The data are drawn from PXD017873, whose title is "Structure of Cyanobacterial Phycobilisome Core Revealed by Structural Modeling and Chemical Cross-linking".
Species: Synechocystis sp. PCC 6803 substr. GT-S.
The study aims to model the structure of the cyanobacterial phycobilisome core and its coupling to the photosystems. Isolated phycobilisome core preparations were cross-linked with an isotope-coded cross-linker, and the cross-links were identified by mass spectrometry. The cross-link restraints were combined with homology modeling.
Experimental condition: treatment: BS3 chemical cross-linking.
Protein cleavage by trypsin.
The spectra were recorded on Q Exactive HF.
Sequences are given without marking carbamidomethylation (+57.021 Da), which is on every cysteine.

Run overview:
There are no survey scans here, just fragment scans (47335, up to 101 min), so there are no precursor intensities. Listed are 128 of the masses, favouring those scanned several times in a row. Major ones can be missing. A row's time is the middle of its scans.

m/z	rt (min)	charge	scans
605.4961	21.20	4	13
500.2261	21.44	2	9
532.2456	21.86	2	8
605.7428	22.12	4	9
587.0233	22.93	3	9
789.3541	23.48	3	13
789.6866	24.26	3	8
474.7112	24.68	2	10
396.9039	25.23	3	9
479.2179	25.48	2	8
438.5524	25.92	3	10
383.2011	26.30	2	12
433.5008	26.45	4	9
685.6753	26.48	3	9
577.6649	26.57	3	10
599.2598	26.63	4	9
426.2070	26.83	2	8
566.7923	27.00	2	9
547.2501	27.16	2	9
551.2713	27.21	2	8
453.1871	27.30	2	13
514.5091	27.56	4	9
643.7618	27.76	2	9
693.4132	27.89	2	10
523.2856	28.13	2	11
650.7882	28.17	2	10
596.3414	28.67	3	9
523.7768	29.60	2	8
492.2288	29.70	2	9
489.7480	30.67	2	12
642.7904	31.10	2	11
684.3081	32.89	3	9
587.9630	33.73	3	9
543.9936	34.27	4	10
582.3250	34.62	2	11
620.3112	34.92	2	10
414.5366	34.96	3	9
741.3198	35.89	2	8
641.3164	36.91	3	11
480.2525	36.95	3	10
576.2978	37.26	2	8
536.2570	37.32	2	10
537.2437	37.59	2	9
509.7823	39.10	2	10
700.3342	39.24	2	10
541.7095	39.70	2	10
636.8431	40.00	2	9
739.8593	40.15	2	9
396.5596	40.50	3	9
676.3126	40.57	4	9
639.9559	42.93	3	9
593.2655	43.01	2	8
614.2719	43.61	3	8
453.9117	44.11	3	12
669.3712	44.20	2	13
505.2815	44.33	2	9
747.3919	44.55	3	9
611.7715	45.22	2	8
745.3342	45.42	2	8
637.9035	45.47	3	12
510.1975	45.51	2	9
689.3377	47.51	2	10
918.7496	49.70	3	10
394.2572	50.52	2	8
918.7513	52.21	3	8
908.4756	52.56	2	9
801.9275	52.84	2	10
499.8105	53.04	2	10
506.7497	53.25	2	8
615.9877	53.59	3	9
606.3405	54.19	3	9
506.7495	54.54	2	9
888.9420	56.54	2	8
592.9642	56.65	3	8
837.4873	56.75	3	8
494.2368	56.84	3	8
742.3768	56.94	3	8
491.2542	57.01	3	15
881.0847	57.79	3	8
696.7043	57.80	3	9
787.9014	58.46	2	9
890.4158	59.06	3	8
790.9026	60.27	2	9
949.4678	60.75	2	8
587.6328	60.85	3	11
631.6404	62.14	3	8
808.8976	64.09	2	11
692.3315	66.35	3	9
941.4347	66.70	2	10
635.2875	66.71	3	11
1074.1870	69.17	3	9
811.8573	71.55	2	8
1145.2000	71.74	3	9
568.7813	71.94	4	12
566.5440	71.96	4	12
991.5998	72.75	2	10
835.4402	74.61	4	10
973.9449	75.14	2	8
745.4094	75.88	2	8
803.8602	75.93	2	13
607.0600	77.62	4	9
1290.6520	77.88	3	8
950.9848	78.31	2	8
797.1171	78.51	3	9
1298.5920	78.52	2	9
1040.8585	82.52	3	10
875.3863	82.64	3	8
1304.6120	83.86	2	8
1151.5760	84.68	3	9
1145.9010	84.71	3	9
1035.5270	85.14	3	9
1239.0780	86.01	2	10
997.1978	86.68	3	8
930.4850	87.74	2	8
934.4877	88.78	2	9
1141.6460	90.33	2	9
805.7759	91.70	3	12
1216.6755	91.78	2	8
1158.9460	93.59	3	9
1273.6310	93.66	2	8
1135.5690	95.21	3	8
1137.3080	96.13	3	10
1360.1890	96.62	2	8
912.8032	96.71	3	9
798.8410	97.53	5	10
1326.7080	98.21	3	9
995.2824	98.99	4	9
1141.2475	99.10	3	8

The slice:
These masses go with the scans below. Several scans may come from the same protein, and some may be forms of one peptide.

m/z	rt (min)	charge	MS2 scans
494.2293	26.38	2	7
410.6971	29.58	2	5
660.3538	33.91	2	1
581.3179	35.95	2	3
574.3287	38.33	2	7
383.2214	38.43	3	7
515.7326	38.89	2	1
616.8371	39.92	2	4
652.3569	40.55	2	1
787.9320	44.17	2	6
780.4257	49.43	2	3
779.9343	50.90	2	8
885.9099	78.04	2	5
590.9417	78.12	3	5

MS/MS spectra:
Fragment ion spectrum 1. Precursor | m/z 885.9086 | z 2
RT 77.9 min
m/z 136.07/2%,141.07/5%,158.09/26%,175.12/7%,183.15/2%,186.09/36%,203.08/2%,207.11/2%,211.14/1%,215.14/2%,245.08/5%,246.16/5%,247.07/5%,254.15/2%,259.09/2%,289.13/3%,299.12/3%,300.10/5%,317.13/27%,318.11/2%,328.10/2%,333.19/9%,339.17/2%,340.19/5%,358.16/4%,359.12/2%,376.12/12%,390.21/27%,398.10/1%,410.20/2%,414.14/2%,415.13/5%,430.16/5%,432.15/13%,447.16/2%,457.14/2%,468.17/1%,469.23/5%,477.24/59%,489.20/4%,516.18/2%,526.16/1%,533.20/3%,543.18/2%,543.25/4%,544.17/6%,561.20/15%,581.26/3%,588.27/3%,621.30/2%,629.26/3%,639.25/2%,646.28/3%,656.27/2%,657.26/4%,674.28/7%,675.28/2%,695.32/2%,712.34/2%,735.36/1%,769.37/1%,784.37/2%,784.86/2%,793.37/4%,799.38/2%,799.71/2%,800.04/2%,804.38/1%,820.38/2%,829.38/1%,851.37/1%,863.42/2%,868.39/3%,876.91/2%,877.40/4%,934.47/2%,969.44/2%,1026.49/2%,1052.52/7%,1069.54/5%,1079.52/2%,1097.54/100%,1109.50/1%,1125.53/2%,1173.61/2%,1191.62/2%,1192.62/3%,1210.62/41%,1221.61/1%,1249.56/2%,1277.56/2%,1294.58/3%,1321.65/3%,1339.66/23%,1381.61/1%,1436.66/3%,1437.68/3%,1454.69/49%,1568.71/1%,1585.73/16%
Best hit: NAMDELKAYFE[-18.0106]SGSAR
Confidence in the match: 0.85
Also possible: another sequence or form - 0.15
Protein: Allophycocyanin subunit beta-18 (apcF, P74551)
Peak identities:
1097.54 y10
477.24 y5
1454.69 y13
1210.62 y11
186.09 b2
390.21 y4
317.13 b3
158.09 a2
1339.66 y12
1585.73 y14
561.20 b5
432.15 b4
376.12 MDE internal
333.19 y3
674.28 b6
175.12 y1
544.17 b5-NH3
246.16 y2
247.07 MD internal
415.13 b4-NH3
300.10 b3-NH3
245.08 DE internal
793.37 y14 2+
358.16 DEL internal
489.20 MDEL internal
877.40 precursor-NH3 2+
657.26 b6-NH3
588.27 y6
1321.65 y12-H2O
533.20 a5
289.13 a3
299.12 b3-H2O
1294.58 b11
1192.62 y11-H2O
447.16 AMDE internal
318.11 AMD internal
1079.52 y10-H2O
543.18 b5-H2O
656.27 b6-H2O
136.07 Imm-Y
414.14 b4-H2O
1277.56 b11-NH3
876.91 precursor-H2O 2+
969.44 y9
203.08 AM internal
784.37 b7-H2O
1381.61 b12
1568.71 y14-NH3

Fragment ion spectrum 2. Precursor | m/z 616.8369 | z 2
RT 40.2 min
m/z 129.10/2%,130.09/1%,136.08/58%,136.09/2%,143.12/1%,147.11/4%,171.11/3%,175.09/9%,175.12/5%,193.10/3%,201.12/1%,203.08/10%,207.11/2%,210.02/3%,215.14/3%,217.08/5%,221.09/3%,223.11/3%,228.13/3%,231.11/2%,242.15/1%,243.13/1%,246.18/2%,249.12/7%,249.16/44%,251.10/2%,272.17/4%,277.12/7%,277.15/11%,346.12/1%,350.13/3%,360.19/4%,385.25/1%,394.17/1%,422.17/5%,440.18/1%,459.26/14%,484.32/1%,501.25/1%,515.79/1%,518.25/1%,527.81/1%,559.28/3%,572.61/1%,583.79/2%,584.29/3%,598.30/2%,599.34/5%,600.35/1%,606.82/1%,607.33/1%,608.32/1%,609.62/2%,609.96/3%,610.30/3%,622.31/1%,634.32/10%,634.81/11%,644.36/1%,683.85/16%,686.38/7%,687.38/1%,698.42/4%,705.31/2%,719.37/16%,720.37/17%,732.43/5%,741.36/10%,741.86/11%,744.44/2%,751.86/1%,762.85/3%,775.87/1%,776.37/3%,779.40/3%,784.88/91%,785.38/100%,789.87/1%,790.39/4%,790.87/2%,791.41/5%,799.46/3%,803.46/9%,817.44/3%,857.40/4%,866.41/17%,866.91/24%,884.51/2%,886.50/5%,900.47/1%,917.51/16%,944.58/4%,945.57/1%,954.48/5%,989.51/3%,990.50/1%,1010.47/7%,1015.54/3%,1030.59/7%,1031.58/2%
Best hit: AMINANSATIVK
Confidence in the match: 0.75
Also possible: another sequence or form - 0.25
Protein: Allophycocyanin subunit beta-18 (apcF, P74551), if the peptide is right
Peak identities:
917.51 y9
459.26 y9 2+
203.08 b2
175.09 a2
803.46 y8
1030.59 y10
732.43 y7
147.11 y1
129.10 y1-H2O
246.18 y2
515.79 y10 2+
900.47 y9-NH3
130.09 y1-NH3
608.32 precursor-NH3 2+
501.25 b5

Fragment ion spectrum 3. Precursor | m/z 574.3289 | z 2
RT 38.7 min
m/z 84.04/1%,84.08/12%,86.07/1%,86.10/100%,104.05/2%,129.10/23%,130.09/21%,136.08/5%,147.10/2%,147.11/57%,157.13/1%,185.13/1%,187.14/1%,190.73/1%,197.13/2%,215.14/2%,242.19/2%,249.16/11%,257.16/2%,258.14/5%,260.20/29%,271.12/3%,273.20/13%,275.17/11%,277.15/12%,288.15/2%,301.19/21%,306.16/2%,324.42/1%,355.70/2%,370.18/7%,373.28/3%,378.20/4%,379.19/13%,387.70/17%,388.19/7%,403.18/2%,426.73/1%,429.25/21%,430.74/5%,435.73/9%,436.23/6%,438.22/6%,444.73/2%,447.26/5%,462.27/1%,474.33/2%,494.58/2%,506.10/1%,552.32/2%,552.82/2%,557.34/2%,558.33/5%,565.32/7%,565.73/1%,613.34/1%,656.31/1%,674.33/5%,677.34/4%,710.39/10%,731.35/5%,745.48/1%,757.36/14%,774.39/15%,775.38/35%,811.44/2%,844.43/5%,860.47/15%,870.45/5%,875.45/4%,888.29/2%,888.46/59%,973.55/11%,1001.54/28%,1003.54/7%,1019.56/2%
Best hit: MRDAVTTLIK
Confidence in the match: 0.99
Protein: Allophycocyanin subunit beta-18 (apcF, P74551)
Peak identities:
86.10 Imm-L/I
888.46 b8
147.11 y1
775.38 b7
260.20 y2
1001.54 b9
129.10 y1-H2O
130.09 y1-NH3
860.47 a8
757.36 b7-H2O
379.19 b7-H2O 2+
84.08 Imm-K-NH3
973.55 a9
435.73 b8-H2O 2+
388.19 b7 2+
565.32 precursor-H2O 2+
870.45 b8-H2O
674.33 b6
271.12 b2-NH3
373.28 y3
288.15 b2
242.19 y2-H2O
104.05 Imm-M
444.73 b8 2+
403.18 b3
474.33 y4
197.13 TL-H2O internal
215.14 TL internal
656.31 b6-H2O
187.14 TL-CO internal
745.48 y7

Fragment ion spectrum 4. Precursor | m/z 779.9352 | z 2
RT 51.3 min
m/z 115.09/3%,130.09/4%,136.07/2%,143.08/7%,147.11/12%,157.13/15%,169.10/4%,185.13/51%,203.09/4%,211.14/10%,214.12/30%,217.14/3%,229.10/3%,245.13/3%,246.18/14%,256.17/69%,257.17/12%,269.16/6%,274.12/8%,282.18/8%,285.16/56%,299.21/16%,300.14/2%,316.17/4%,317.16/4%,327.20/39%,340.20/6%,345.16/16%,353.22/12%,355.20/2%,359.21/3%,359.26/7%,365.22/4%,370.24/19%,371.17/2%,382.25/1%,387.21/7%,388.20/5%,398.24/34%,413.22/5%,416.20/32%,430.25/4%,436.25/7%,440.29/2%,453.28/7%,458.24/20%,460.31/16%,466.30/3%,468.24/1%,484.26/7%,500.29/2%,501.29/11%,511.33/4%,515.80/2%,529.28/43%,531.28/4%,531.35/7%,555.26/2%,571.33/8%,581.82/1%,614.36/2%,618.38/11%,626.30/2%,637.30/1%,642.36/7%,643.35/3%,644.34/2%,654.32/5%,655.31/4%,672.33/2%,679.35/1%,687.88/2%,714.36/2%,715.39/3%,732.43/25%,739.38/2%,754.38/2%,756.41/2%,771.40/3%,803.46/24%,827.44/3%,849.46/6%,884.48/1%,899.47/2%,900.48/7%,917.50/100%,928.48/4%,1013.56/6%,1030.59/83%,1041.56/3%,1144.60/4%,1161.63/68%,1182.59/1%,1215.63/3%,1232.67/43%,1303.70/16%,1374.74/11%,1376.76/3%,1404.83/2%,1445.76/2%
Best hit: IAAAAMINANSATIVK
Confidence in the match: 0.99
Protein: Allophycocyanin subunit beta-18 (apcF, P74551)
Peak identities:
917.50 y9
1030.59 y10
256.17 b3
1161.63 y11
285.16 AAAA internal
185.13 b2
1232.67 y12
529.28 b6
327.20 b4
398.24 b5
214.12 AAA internal
732.43 y7
803.46 y8
370.24 a5
460.31 y4
1303.70 y13
345.16 AAAM internal
299.21 a4
157.13 a2
246.18 y2
147.11 y1
1374.74 y14
618.38 y6
501.29 a6
274.12 AAM internal
143.08 AA internal
642.36 b7
387.21 AAMI internal
900.48 y9-NH3
359.26 y3
531.35 y5
1013.56 y10-NH3
1144.60 y11-NH3
130.09 y1-NH3
316.17 AMI internal
203.09 AM internal
217.14 MI-CO internal
643.35 y13-H2O 2+
827.44 b9
115.09 AA-CO internal
1215.63 y12-NH3
245.13 MI internal
515.80 y10 2+
739.38 b8-NH3
687.88 y14 2+
756.41 b8
1182.59 b13-H2O
679.35 y14-NH3 2+

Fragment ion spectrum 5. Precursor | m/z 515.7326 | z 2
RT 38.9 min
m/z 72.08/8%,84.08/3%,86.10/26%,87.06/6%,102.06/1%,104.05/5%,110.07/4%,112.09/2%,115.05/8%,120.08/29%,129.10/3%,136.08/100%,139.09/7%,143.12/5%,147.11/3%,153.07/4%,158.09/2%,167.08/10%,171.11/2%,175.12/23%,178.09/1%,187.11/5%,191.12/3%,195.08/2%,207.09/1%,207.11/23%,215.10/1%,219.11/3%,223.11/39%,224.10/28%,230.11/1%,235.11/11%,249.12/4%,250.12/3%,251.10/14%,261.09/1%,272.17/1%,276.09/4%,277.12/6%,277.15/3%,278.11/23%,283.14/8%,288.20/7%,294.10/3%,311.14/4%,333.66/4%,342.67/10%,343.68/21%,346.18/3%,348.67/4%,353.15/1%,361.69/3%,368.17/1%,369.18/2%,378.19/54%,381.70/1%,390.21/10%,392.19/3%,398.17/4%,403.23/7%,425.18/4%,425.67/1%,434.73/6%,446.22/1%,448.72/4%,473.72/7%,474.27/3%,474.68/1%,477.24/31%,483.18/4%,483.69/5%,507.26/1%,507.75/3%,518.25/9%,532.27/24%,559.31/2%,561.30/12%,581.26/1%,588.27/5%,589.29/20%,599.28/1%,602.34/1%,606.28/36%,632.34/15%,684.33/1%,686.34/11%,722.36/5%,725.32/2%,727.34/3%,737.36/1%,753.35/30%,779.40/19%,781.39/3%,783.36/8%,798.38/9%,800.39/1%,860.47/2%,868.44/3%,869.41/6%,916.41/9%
Against scan 1, the neutral mass is about 740.35 Da lighter. Recurring here: scan 1's y1, y4 and y5.
Best hit: [+43.0058]-AYFESGSAR
Confidence in the match: 0.85
Also possible: another sequence or form - 0.15
Protein: Allophycocyanin subunit beta-18 (apcF, P74551)
Peak identities:
136.08 Imm-Y
606.28 y6
477.24 y5
753.35 y7
120.08 Imm-F
278.11 b2
175.12 y1
390.21 y4
916.41 y8
115.05 b1
87.06 a1
588.27 y6-H2O
425.18 b3
250.12 a2
158.09 y1-NH3
112.09 Imm-R-NH3
102.06 Imm-E
368.17 y7-H2O 2+

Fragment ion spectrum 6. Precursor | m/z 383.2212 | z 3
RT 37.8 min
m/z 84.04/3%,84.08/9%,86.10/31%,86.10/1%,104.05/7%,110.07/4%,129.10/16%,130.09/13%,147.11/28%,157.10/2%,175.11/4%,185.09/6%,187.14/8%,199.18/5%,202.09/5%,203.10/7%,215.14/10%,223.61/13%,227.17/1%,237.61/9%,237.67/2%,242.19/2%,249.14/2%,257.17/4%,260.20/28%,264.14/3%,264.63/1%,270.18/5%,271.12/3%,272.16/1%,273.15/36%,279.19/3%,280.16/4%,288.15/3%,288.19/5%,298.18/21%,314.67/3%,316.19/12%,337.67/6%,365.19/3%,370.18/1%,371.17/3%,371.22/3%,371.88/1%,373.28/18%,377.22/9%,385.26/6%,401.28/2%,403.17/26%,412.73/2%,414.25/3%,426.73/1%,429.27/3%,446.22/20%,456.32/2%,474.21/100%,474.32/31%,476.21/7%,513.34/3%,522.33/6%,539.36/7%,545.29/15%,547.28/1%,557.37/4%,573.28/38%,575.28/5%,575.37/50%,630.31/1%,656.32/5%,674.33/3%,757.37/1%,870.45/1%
Same neutral mass as scan 3, at another charge. Shared peaks include scan 3's b2, b3, b6, y1, y2, y3 and y4.
Best hit: MRDAVTTLIK
Confidence in the match: 0.99
Protein: Allophycocyanin subunit beta-18 (apcF, P74551)
Peak identities:
474.21 b4
575.37 y5
573.28 b5
474.32 y4
86.10 Imm-L/I
147.11 y1
260.20 y2
403.17 b3
298.18 TTL-H2O internal
446.22 a4
373.28 y3
129.10 y1-H2O
545.29 a5
130.09 y1-NH3
316.19 TTL internal
215.14 TL internal
84.08 Imm-K-NH3
377.22 precursor-H2O 3+
237.61 b4 2+
187.14 y3 2+
104.05 Imm-M
203.10 TT internal
337.67 b6 2+
185.09 TT-H2O internal
202.09 b3 2+
288.19 y5 2+
199.18 LI-CO internal
656.32 b6-H2O
557.37 y5-H2O
175.11 TT-CO internal
279.19 y5-H2O 2+
674.33 b6
429.27 TTLI internal
288.15 b2
271.12 b2-NH3
242.19 y2-H2O
237.67 y4 2+
456.32 y4-H2O
870.45 b8-H2O
227.17 LI internal
272.16 AVT internal
757.37 b7-H2O

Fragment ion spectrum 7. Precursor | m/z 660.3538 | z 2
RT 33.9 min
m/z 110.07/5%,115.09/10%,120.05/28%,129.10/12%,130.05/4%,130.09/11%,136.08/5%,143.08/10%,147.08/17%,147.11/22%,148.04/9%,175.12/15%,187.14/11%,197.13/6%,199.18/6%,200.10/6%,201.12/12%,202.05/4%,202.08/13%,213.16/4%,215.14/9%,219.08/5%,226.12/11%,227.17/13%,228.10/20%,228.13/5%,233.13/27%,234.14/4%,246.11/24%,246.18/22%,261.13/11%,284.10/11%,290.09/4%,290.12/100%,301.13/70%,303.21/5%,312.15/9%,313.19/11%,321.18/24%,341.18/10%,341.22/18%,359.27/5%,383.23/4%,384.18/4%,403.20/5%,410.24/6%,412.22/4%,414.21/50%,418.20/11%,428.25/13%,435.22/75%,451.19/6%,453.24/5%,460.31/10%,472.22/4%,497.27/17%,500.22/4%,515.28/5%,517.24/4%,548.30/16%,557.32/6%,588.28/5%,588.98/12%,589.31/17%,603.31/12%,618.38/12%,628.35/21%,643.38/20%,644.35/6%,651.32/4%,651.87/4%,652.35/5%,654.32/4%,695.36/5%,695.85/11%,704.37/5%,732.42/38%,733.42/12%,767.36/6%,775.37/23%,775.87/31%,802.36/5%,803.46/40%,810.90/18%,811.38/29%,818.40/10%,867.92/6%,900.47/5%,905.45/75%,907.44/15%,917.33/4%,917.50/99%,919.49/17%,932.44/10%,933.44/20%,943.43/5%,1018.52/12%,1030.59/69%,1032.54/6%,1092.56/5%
Against scan 4, this peptide measures about 239.16 Da lighter. Recurring here: that scan's y2, y3, y4, y6, y7, y8, y9 and y10. Shifted by that mass: that scan's b6 to 290.12 (b3 here), b7 to 403.20 (b4 here), b8 to 517.24 (b5 here), b9 to 588.28 (b6 here).
Best hit: AAM[+15.9949]INANSATIVK
Confidence in the match: 0.99
Protein: Allophycocyanin subunit beta-18 (apcF, P74551)
Peak identities:
290.12 b3
917.50 y9
1030.59 y10
803.46 y8
732.42 y7
246.18 y2
147.11 y1
628.35 precursor-CH4SO 2+
589.31 y11 2+
618.38 y6
129.10 y1-H2O
130.09 y1-NH3
226.12 b3-CH4SO
115.09 a2
143.08 b2
460.31 y4
557.32 y11-CH4SO 2+
588.28 b6
359.27 y3
403.20 b4
943.43 b10-H2O
900.47 y9-NH3
453.24 b5-CH4SO
500.22 b5-NH3
517.24 b5

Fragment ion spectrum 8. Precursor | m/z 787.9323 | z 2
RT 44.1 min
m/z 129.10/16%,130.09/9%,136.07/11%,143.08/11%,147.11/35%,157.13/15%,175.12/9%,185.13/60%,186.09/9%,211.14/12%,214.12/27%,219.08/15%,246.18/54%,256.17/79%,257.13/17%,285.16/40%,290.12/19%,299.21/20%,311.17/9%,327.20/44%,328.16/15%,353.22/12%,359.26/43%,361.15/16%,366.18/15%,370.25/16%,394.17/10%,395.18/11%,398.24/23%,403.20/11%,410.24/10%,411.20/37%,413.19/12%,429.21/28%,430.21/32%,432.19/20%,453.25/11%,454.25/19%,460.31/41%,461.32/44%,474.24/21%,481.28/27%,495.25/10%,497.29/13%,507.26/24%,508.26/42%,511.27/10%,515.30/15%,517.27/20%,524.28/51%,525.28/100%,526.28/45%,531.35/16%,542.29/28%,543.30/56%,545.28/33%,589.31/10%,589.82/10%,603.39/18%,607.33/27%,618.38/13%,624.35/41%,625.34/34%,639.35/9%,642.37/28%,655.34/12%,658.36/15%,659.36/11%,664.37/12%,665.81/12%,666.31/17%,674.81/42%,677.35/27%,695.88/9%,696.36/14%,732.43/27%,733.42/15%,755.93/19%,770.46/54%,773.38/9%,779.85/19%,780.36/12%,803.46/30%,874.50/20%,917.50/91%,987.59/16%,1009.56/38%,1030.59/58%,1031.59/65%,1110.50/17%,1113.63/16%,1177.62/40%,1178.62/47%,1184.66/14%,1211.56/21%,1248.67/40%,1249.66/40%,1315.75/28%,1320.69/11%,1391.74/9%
Relative to scan 4, the neutral mass is about 15.99 Da heavier. Recurring here: scan 4's y3, y4, y5, y6, y7, y8, y9 and y10. Shifted by that mass, divided by the ion's charge: that scan's b6 to 545.28, b7 to 658.36, y11 to 1177.62, y12 to 1248.67, y14 2+ to 695.88.
Best hit: IAAAAM[+15.9949]INANSATIVK
Confidence in the match: 0.99
Protein: Allophycocyanin subunit beta-18 (apcF, P74551)
Peak identities:
917.50 y9
256.17 b3
1031.59 y10 M+1
185.13 b2
1030.59 y10
246.18 y2
1178.62 y11 M+1
327.20 b4
359.26 y3
460.31 y4
285.16 AAAA internal
1177.62 y11
1248.67 y12
147.11 y1
545.28 b6
803.46 y8
481.28 b6-CH4SO
214.12 AAA internal
732.43 y7
398.24 b5
299.21 a4
290.12 AAM[+15.9949] internal
755.93 precursor-CH4SO 2+
1113.63 y11-CH4SO
361.15 AAAM[+15.9949] internal
531.35 y5
129.10 y1-H2O
370.25 a5
658.36 b7
157.13 a2
1184.66 y12-CH4SO
618.38 y6
403.20 AAM[+15.9949]I internal
589.82 y11 2+ M+1
589.31 y11 2+
695.88 y14 2+
130.09 y1-NH3

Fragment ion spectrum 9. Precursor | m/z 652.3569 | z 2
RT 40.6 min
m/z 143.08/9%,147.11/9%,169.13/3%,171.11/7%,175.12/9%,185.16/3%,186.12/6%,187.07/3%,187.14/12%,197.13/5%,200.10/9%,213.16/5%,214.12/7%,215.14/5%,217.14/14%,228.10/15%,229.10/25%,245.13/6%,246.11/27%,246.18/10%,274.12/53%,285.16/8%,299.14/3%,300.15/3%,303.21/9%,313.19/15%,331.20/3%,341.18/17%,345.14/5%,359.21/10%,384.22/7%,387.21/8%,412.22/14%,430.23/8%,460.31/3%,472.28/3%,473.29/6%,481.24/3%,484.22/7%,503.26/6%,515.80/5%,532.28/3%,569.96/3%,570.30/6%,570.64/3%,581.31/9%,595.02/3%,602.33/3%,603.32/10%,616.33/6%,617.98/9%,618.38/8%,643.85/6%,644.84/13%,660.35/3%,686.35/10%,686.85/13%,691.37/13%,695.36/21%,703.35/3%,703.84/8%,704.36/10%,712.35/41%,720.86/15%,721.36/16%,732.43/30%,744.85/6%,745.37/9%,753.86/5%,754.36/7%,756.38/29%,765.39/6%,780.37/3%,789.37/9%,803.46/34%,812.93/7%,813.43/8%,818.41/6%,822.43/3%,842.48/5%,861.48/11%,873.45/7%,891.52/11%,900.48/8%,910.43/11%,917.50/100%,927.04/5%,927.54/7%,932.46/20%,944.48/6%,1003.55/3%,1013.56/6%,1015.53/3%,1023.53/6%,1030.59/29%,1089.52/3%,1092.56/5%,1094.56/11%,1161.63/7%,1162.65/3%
Relative to scan 7, the neutral mass is about 15.99 Da lighter. The peaks in common include scan 7's y1, y2, y4, y6, y7, y8, y9 and y10. Shifted by that mass, divided by the ion's charge: scan 7's b3 to 274.12, b4 to 387.21, y11 2+ to 581.31.
Best hit: AAMINANSATIVK
Confidence in the match: 0.99
Protein: Allophycocyanin subunit beta-18 (apcF, P74551)
Peak identities:
917.50 y9
274.12 b3
803.46 y8
732.43 y7
1030.59 y10
246.18 y2
359.21 a4
143.08 b2
147.11 y1
581.31 y11 2+
618.38 y6
900.48 y9-NH3
387.21 b4
1161.63 y11
484.22 b5-NH3
1013.56 y10-NH3
515.80 y10 2+
460.31 y4

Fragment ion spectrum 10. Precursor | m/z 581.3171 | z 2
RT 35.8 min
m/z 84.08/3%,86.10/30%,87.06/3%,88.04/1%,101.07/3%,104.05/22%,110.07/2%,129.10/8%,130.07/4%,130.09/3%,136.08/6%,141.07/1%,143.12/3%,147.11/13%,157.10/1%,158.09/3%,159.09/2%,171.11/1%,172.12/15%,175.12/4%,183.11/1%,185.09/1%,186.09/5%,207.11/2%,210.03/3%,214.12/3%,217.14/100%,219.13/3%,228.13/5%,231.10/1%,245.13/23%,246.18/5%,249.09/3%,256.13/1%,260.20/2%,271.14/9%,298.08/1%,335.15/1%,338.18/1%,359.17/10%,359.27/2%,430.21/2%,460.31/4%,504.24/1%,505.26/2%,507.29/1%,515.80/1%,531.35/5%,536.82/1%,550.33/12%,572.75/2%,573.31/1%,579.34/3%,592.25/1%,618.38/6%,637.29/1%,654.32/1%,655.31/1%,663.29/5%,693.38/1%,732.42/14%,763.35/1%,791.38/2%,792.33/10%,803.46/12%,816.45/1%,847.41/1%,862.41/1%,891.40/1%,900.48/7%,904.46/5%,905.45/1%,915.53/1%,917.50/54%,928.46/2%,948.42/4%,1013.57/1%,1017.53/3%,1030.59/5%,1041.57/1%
Compared with scan 9, the neutral mass is about 142.08 Da lighter. The peaks in common include scan 9's y2, y4, y6, y7, y8, y9, y10 and y10 2+. Moved by the same mass: that scan's b4 to 245.13 (b2 here).
Best hit: MINANSATIVK
Confidence in the match: 0.99
Protein: Allophycocyanin subunit beta-18 (apcF, P74551)
Peak identities:
217.14 a2
917.50 y9
86.10 Imm-L/I
245.13 b2
104.05 Imm-M
732.42 y7
147.11 y1
803.46 y8
359.17 b3
129.10 y1-H2O
900.48 y9-NH3
618.38 y6
228.13 IN internal
186.09 NA internal
246.18 y2
531.35 y5
1030.59 y10
460.31 y4
158.09 NA-CO internal
84.08 Imm-K-NH3
130.09 y1-NH3
87.06 Imm-N
359.27 y3
430.21 b4
1013.57 y10-NH3
515.80 y10 2+
507.29 y10-NH3 2+

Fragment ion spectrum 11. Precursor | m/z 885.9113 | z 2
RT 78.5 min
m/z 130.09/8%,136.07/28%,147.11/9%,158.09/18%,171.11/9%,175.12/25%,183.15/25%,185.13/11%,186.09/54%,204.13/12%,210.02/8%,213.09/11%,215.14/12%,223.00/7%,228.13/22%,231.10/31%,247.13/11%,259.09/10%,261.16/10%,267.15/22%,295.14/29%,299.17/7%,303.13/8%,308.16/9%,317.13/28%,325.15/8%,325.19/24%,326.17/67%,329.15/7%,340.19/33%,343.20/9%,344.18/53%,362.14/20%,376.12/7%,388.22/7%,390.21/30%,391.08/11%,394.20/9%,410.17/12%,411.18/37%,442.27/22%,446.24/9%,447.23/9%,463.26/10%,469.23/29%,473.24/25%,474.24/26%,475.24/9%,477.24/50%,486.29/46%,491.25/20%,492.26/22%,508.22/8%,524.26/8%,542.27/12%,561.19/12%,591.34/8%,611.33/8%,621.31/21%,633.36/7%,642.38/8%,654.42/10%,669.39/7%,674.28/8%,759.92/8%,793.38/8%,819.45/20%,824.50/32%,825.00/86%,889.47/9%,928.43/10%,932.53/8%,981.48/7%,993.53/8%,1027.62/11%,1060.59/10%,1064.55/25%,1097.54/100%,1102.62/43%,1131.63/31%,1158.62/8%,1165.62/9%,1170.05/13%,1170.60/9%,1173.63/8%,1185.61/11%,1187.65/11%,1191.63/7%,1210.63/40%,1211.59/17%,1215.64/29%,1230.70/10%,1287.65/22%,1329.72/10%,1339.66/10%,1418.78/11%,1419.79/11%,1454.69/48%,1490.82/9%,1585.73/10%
Same precursor as scan 1. Shared peaks include scan 1's y4, y5, y10, y11, y12, y13, y14 and y14 2+.
Best hit: NAMDELKAYFE[-18.0106]SGSAR
Confidence in the match: 0.75
Also possible: another sequence or form - 0.25
Protein: Allophycocyanin subunit beta-18 (apcF, P74551), if the peptide is right
Peak identities:
1097.54 y10
186.09 b2
477.24 y5
1454.69 y13
1210.63 y11
390.21 y4
317.13 b3
136.07 Imm-Y
175.12 y1
442.27 ELKA internal
158.09 a2
561.19 b5
1339.66 y12
1585.73 y14
793.38 y14 2+
674.28 b6
376.12 MDE internal

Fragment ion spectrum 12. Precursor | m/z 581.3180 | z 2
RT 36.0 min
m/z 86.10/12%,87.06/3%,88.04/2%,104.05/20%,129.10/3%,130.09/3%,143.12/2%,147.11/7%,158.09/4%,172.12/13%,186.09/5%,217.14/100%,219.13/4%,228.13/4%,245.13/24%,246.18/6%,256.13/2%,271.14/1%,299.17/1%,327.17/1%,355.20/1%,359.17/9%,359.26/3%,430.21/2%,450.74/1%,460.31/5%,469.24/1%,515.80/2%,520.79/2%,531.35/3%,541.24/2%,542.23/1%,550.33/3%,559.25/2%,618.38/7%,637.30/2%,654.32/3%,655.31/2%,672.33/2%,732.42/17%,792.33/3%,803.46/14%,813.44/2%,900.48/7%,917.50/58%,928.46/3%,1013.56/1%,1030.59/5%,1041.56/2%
Same precursor as scan 10 and at about the same time. Shared peaks include scan 10's y4, y5, y6, y7, y8, y9, y10 and y10 2+.
Best hit: MINANSATIVK
Confidence in the match: 0.99
Protein: Allophycocyanin subunit beta-18 (apcF, P74551)
Peak identities:
217.14 a2
917.50 y9
245.13 b2
104.05 Imm-M
732.42 y7
803.46 y8
86.10 Imm-L/I
359.17 b3
618.38 y6
900.48 y9-NH3
147.11 y1
246.18 y2
1030.59 y10
186.09 NA internal
460.31 y4
228.13 IN internal
158.09 NA-CO internal
359.26 y3
87.06 Imm-N
130.09 y1-NH3
129.10 y1-H2O
531.35 y5
430.21 b4
515.80 y10 2+
450.74 y9-NH3 2+
1013.56 y10-NH3
299.17 INA internal

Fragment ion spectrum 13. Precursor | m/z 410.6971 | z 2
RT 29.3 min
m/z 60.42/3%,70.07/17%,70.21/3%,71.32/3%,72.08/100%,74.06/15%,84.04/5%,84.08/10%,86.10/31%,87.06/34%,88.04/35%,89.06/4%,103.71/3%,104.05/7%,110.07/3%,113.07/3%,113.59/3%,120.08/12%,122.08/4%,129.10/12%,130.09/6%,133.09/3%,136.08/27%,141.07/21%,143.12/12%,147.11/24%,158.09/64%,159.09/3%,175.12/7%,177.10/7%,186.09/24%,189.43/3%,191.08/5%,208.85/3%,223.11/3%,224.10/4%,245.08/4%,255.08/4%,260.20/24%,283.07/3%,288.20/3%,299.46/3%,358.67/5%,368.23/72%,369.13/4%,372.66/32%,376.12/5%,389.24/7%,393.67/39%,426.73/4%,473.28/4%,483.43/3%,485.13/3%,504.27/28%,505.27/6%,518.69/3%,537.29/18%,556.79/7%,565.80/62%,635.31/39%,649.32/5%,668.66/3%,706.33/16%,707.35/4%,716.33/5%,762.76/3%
Compared with scan 1, the neutral mass is about 950.42 Da lighter. The peaks in common include that scan's b2. Moved by the same mass: scan 1's y10 to 147.11 (y1 here), y11 to 260.20 (y2 here), y12 to 389.24 (y3 here), y13 to 504.27 (y4 here), y14 to 635.31 (y5 here).
Best hit: NAMDELK
Confidence in the match: 0.99
Protein: Allophycocyanin subunit beta-18 (apcF, P74551)
Peak identities:
158.09 a2
635.31 y5
88.04 Imm-D
87.06 a1
86.10 Imm-L/I
504.27 y4
147.11 y1
186.09 b2
260.20 y2
706.33 y6
129.10 y1-H2O
84.08 Imm-K-NH3
104.05 Imm-M
389.24 y3
130.09 y1-NH3
84.04 Imm-E-H2O
376.12 MDE internal

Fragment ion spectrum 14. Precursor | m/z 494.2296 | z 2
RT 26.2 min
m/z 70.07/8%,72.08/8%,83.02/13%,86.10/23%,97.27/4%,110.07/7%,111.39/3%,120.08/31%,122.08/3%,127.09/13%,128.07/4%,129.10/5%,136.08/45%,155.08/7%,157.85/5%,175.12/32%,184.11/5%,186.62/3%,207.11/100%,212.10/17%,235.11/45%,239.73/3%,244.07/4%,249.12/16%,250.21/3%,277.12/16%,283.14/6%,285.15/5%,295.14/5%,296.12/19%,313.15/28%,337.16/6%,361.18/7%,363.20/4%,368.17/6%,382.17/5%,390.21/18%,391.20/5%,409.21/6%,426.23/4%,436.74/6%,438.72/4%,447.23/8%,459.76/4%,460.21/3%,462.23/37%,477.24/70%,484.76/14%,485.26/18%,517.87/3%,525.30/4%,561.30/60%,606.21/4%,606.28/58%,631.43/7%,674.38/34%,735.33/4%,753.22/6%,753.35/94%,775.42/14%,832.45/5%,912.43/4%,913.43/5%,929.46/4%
Against scan 5, this peptide measures about 43.01 Da lighter. The peaks in common include scan 5's y1, y4, y5, y6 and y7. Shifted by that mass: that scan's b2 to 235.11, b3 to 382.17.
Best hit: AYFESGSAR
Confidence in the match: 0.99
Protein: Allophycocyanin subunit beta-18 (apcF, P74551)
Peak identities:
207.11 a2
753.35 y7
477.24 y5
606.28 y6
235.11 b2
136.08 Imm-Y
175.12 y1
120.08 Imm-F
390.21 y4
277.12 FE internal
249.12 FE-CO internal
368.17 y7-H2O 2+
382.17 b3
735.33 y7-H2O

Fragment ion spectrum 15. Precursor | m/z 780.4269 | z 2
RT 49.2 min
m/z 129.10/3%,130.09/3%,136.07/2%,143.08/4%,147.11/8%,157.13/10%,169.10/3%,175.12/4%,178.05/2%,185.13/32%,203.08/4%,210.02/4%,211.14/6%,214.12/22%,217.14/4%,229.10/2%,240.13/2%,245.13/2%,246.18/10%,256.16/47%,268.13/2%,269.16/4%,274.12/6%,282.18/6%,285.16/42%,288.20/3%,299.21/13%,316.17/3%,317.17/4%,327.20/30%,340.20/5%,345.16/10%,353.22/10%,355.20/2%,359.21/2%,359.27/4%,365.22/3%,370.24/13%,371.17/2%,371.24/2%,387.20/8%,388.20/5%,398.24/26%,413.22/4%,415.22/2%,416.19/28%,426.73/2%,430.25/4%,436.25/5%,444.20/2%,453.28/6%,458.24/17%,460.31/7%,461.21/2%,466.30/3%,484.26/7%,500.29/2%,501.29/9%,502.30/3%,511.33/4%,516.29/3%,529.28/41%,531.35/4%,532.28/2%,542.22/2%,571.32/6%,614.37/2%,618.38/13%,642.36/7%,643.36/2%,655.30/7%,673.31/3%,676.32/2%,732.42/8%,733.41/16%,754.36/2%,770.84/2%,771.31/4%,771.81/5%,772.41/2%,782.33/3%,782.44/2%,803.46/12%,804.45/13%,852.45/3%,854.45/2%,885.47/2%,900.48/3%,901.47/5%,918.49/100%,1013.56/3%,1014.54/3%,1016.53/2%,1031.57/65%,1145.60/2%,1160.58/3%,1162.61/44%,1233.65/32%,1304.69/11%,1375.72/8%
Compared with scan 4, the neutral mass is about 0.98 Da heavier. Recurring here: scan 4's b6, b7, y1, y2, y3, y4, y5 and y6. Shifted by that mass, divided by the ion's charge: scan 4's y7 to 733.41, y8 to 804.45, y9 to 918.49, y10 to 1031.57, y10 2+ to 516.29.
Best hit: IAAAAMINAN[+0.9840]SATIVK
Confidence in the match: 0.70
Also possible: IAAAAMIN[+0.9840]ANSATIVK - 0.30
The site of the modification is ambiguous.
Protein: Allophycocyanin subunit beta-18 (apcF, P74551)
Peak identities (first sequence):
918.49 y9
1031.57 y10
256.16 b3
1162.61 y11
285.16 AAAA internal
529.28 b6
185.13 b2
1233.65 y12
327.20 b4
398.24 b5
214.12 AAA internal
733.41 y7
370.24 a5
299.21 a4
804.45 y8
618.38 y6
1304.69 y13
246.18 y2
345.16 AAAM internal
157.13 a2
501.29 a6
147.11 y1
1375.72 y14
387.20 AAMI internal
642.36 b7
460.31 y4
274.12 AAM internal
901.47 y9-NH3
531.35 y5
203.08 AM internal
143.08 AA internal
217.14 MI-CO internal
359.27 y3
1014.54 y10-NH3
130.09 y1-NH3
900.48 y9-H2O
129.10 y1-H2O
316.17 AMI internal
516.29 y10 2+
1013.56 y10-H2O
614.37 a7
245.13 MI internal

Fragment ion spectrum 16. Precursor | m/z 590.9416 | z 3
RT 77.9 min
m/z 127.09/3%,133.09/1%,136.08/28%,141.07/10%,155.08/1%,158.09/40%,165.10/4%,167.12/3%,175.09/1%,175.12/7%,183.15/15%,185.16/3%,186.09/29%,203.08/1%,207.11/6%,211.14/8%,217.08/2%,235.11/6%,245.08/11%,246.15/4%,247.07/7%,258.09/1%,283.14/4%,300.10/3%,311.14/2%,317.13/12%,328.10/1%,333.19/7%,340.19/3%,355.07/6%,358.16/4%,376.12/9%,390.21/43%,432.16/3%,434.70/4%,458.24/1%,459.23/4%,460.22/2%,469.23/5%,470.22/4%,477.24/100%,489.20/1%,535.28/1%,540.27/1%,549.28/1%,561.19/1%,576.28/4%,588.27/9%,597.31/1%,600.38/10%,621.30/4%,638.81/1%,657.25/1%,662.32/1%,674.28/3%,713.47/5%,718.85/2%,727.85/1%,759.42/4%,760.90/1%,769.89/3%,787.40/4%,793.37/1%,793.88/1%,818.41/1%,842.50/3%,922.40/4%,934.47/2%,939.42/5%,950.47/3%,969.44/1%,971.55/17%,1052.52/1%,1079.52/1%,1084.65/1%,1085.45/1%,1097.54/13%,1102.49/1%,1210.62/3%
Same neutral mass as scan 1, in a different charge state and at about the same time. The peaks in common include scan 1's y3, y4, y5, y6, y9, y10, y11 and y14 2+.
Best hit: NAMDELKAYFE[-18.0106]SGSAR
Confidence in the match: 0.85
Also possible: another sequence or form - 0.15
Protein: Allophycocyanin subunit beta-18 (apcF, P74551)
Peak identities:
477.24 y5
390.21 y4
158.09 a2
186.09 b2
136.08 Imm-Y
1097.54 y10
317.13 b3
245.08 DE internal
376.12 MDE internal
588.27 y6
333.19 y3
175.12 y1
247.07 MD internal
207.11 AY-CO internal
235.11 AY internal
358.16 DEL internal
459.23 y5-H2O
246.15 y2
283.14 YF-CO internal
1210.62 y11
432.16 b4
300.10 b3-NH3
674.28 b6
217.08 DE-CO internal
460.22 y5-NH3
311.14 YF internal
718.85 y13-H2O 2+
561.19 b5
549.28 y10 2+
489.20 MDEL internal
203.08 AM internal
540.27 y10-H2O 2+
597.31 y11-NH3 2+
793.37 y14 2+
175.09 AM-CO internal
657.25 b6-NH3
969.44 y9
727.85 y13 2+
1079.52 y10-H2O

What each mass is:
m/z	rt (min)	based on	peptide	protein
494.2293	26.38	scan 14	AYFESGSAR	apcF
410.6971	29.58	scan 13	NAMDELK	apcF
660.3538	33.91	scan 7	AAM[+15.9949]INANSATIVK	apcF
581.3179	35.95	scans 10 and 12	MINANSATIVK	apcF
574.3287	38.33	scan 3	MRDAVTTLIK	apcF
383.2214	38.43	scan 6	MRDAVTTLIK	apcF
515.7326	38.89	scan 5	[+43.0058]-AYFESGSAR	apcF
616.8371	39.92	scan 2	AMINANSATIVK (uncertain)	apcF, if the peptide is right
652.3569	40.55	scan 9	AAMINANSATIVK	apcF
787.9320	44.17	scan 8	IAAAAM[+15.9949]INANSATIVK	apcF
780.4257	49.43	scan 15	IAAAAMINAN[+0.9840]SATIVK (site uncertain)	apcF
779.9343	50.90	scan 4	IAAAAMINANSATIVK	apcF
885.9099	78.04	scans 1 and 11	NAMDELKAYFE[-18.0106]SGSAR	apcF
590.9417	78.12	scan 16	NAMDELKAYFE[-18.0106]SGSAR	apcF

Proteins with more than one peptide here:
- Scans 1, 3, 4, 5, 6, 7, 8, 9, 10, 12, 13, 14, 15 and 16: 7 peptides of Allophycocyanin subunit beta-18 (apcF, P74551). These scans cover residues 1-10 and 22-53 of its 169 residues. Scans 2 and 11 may belong here too.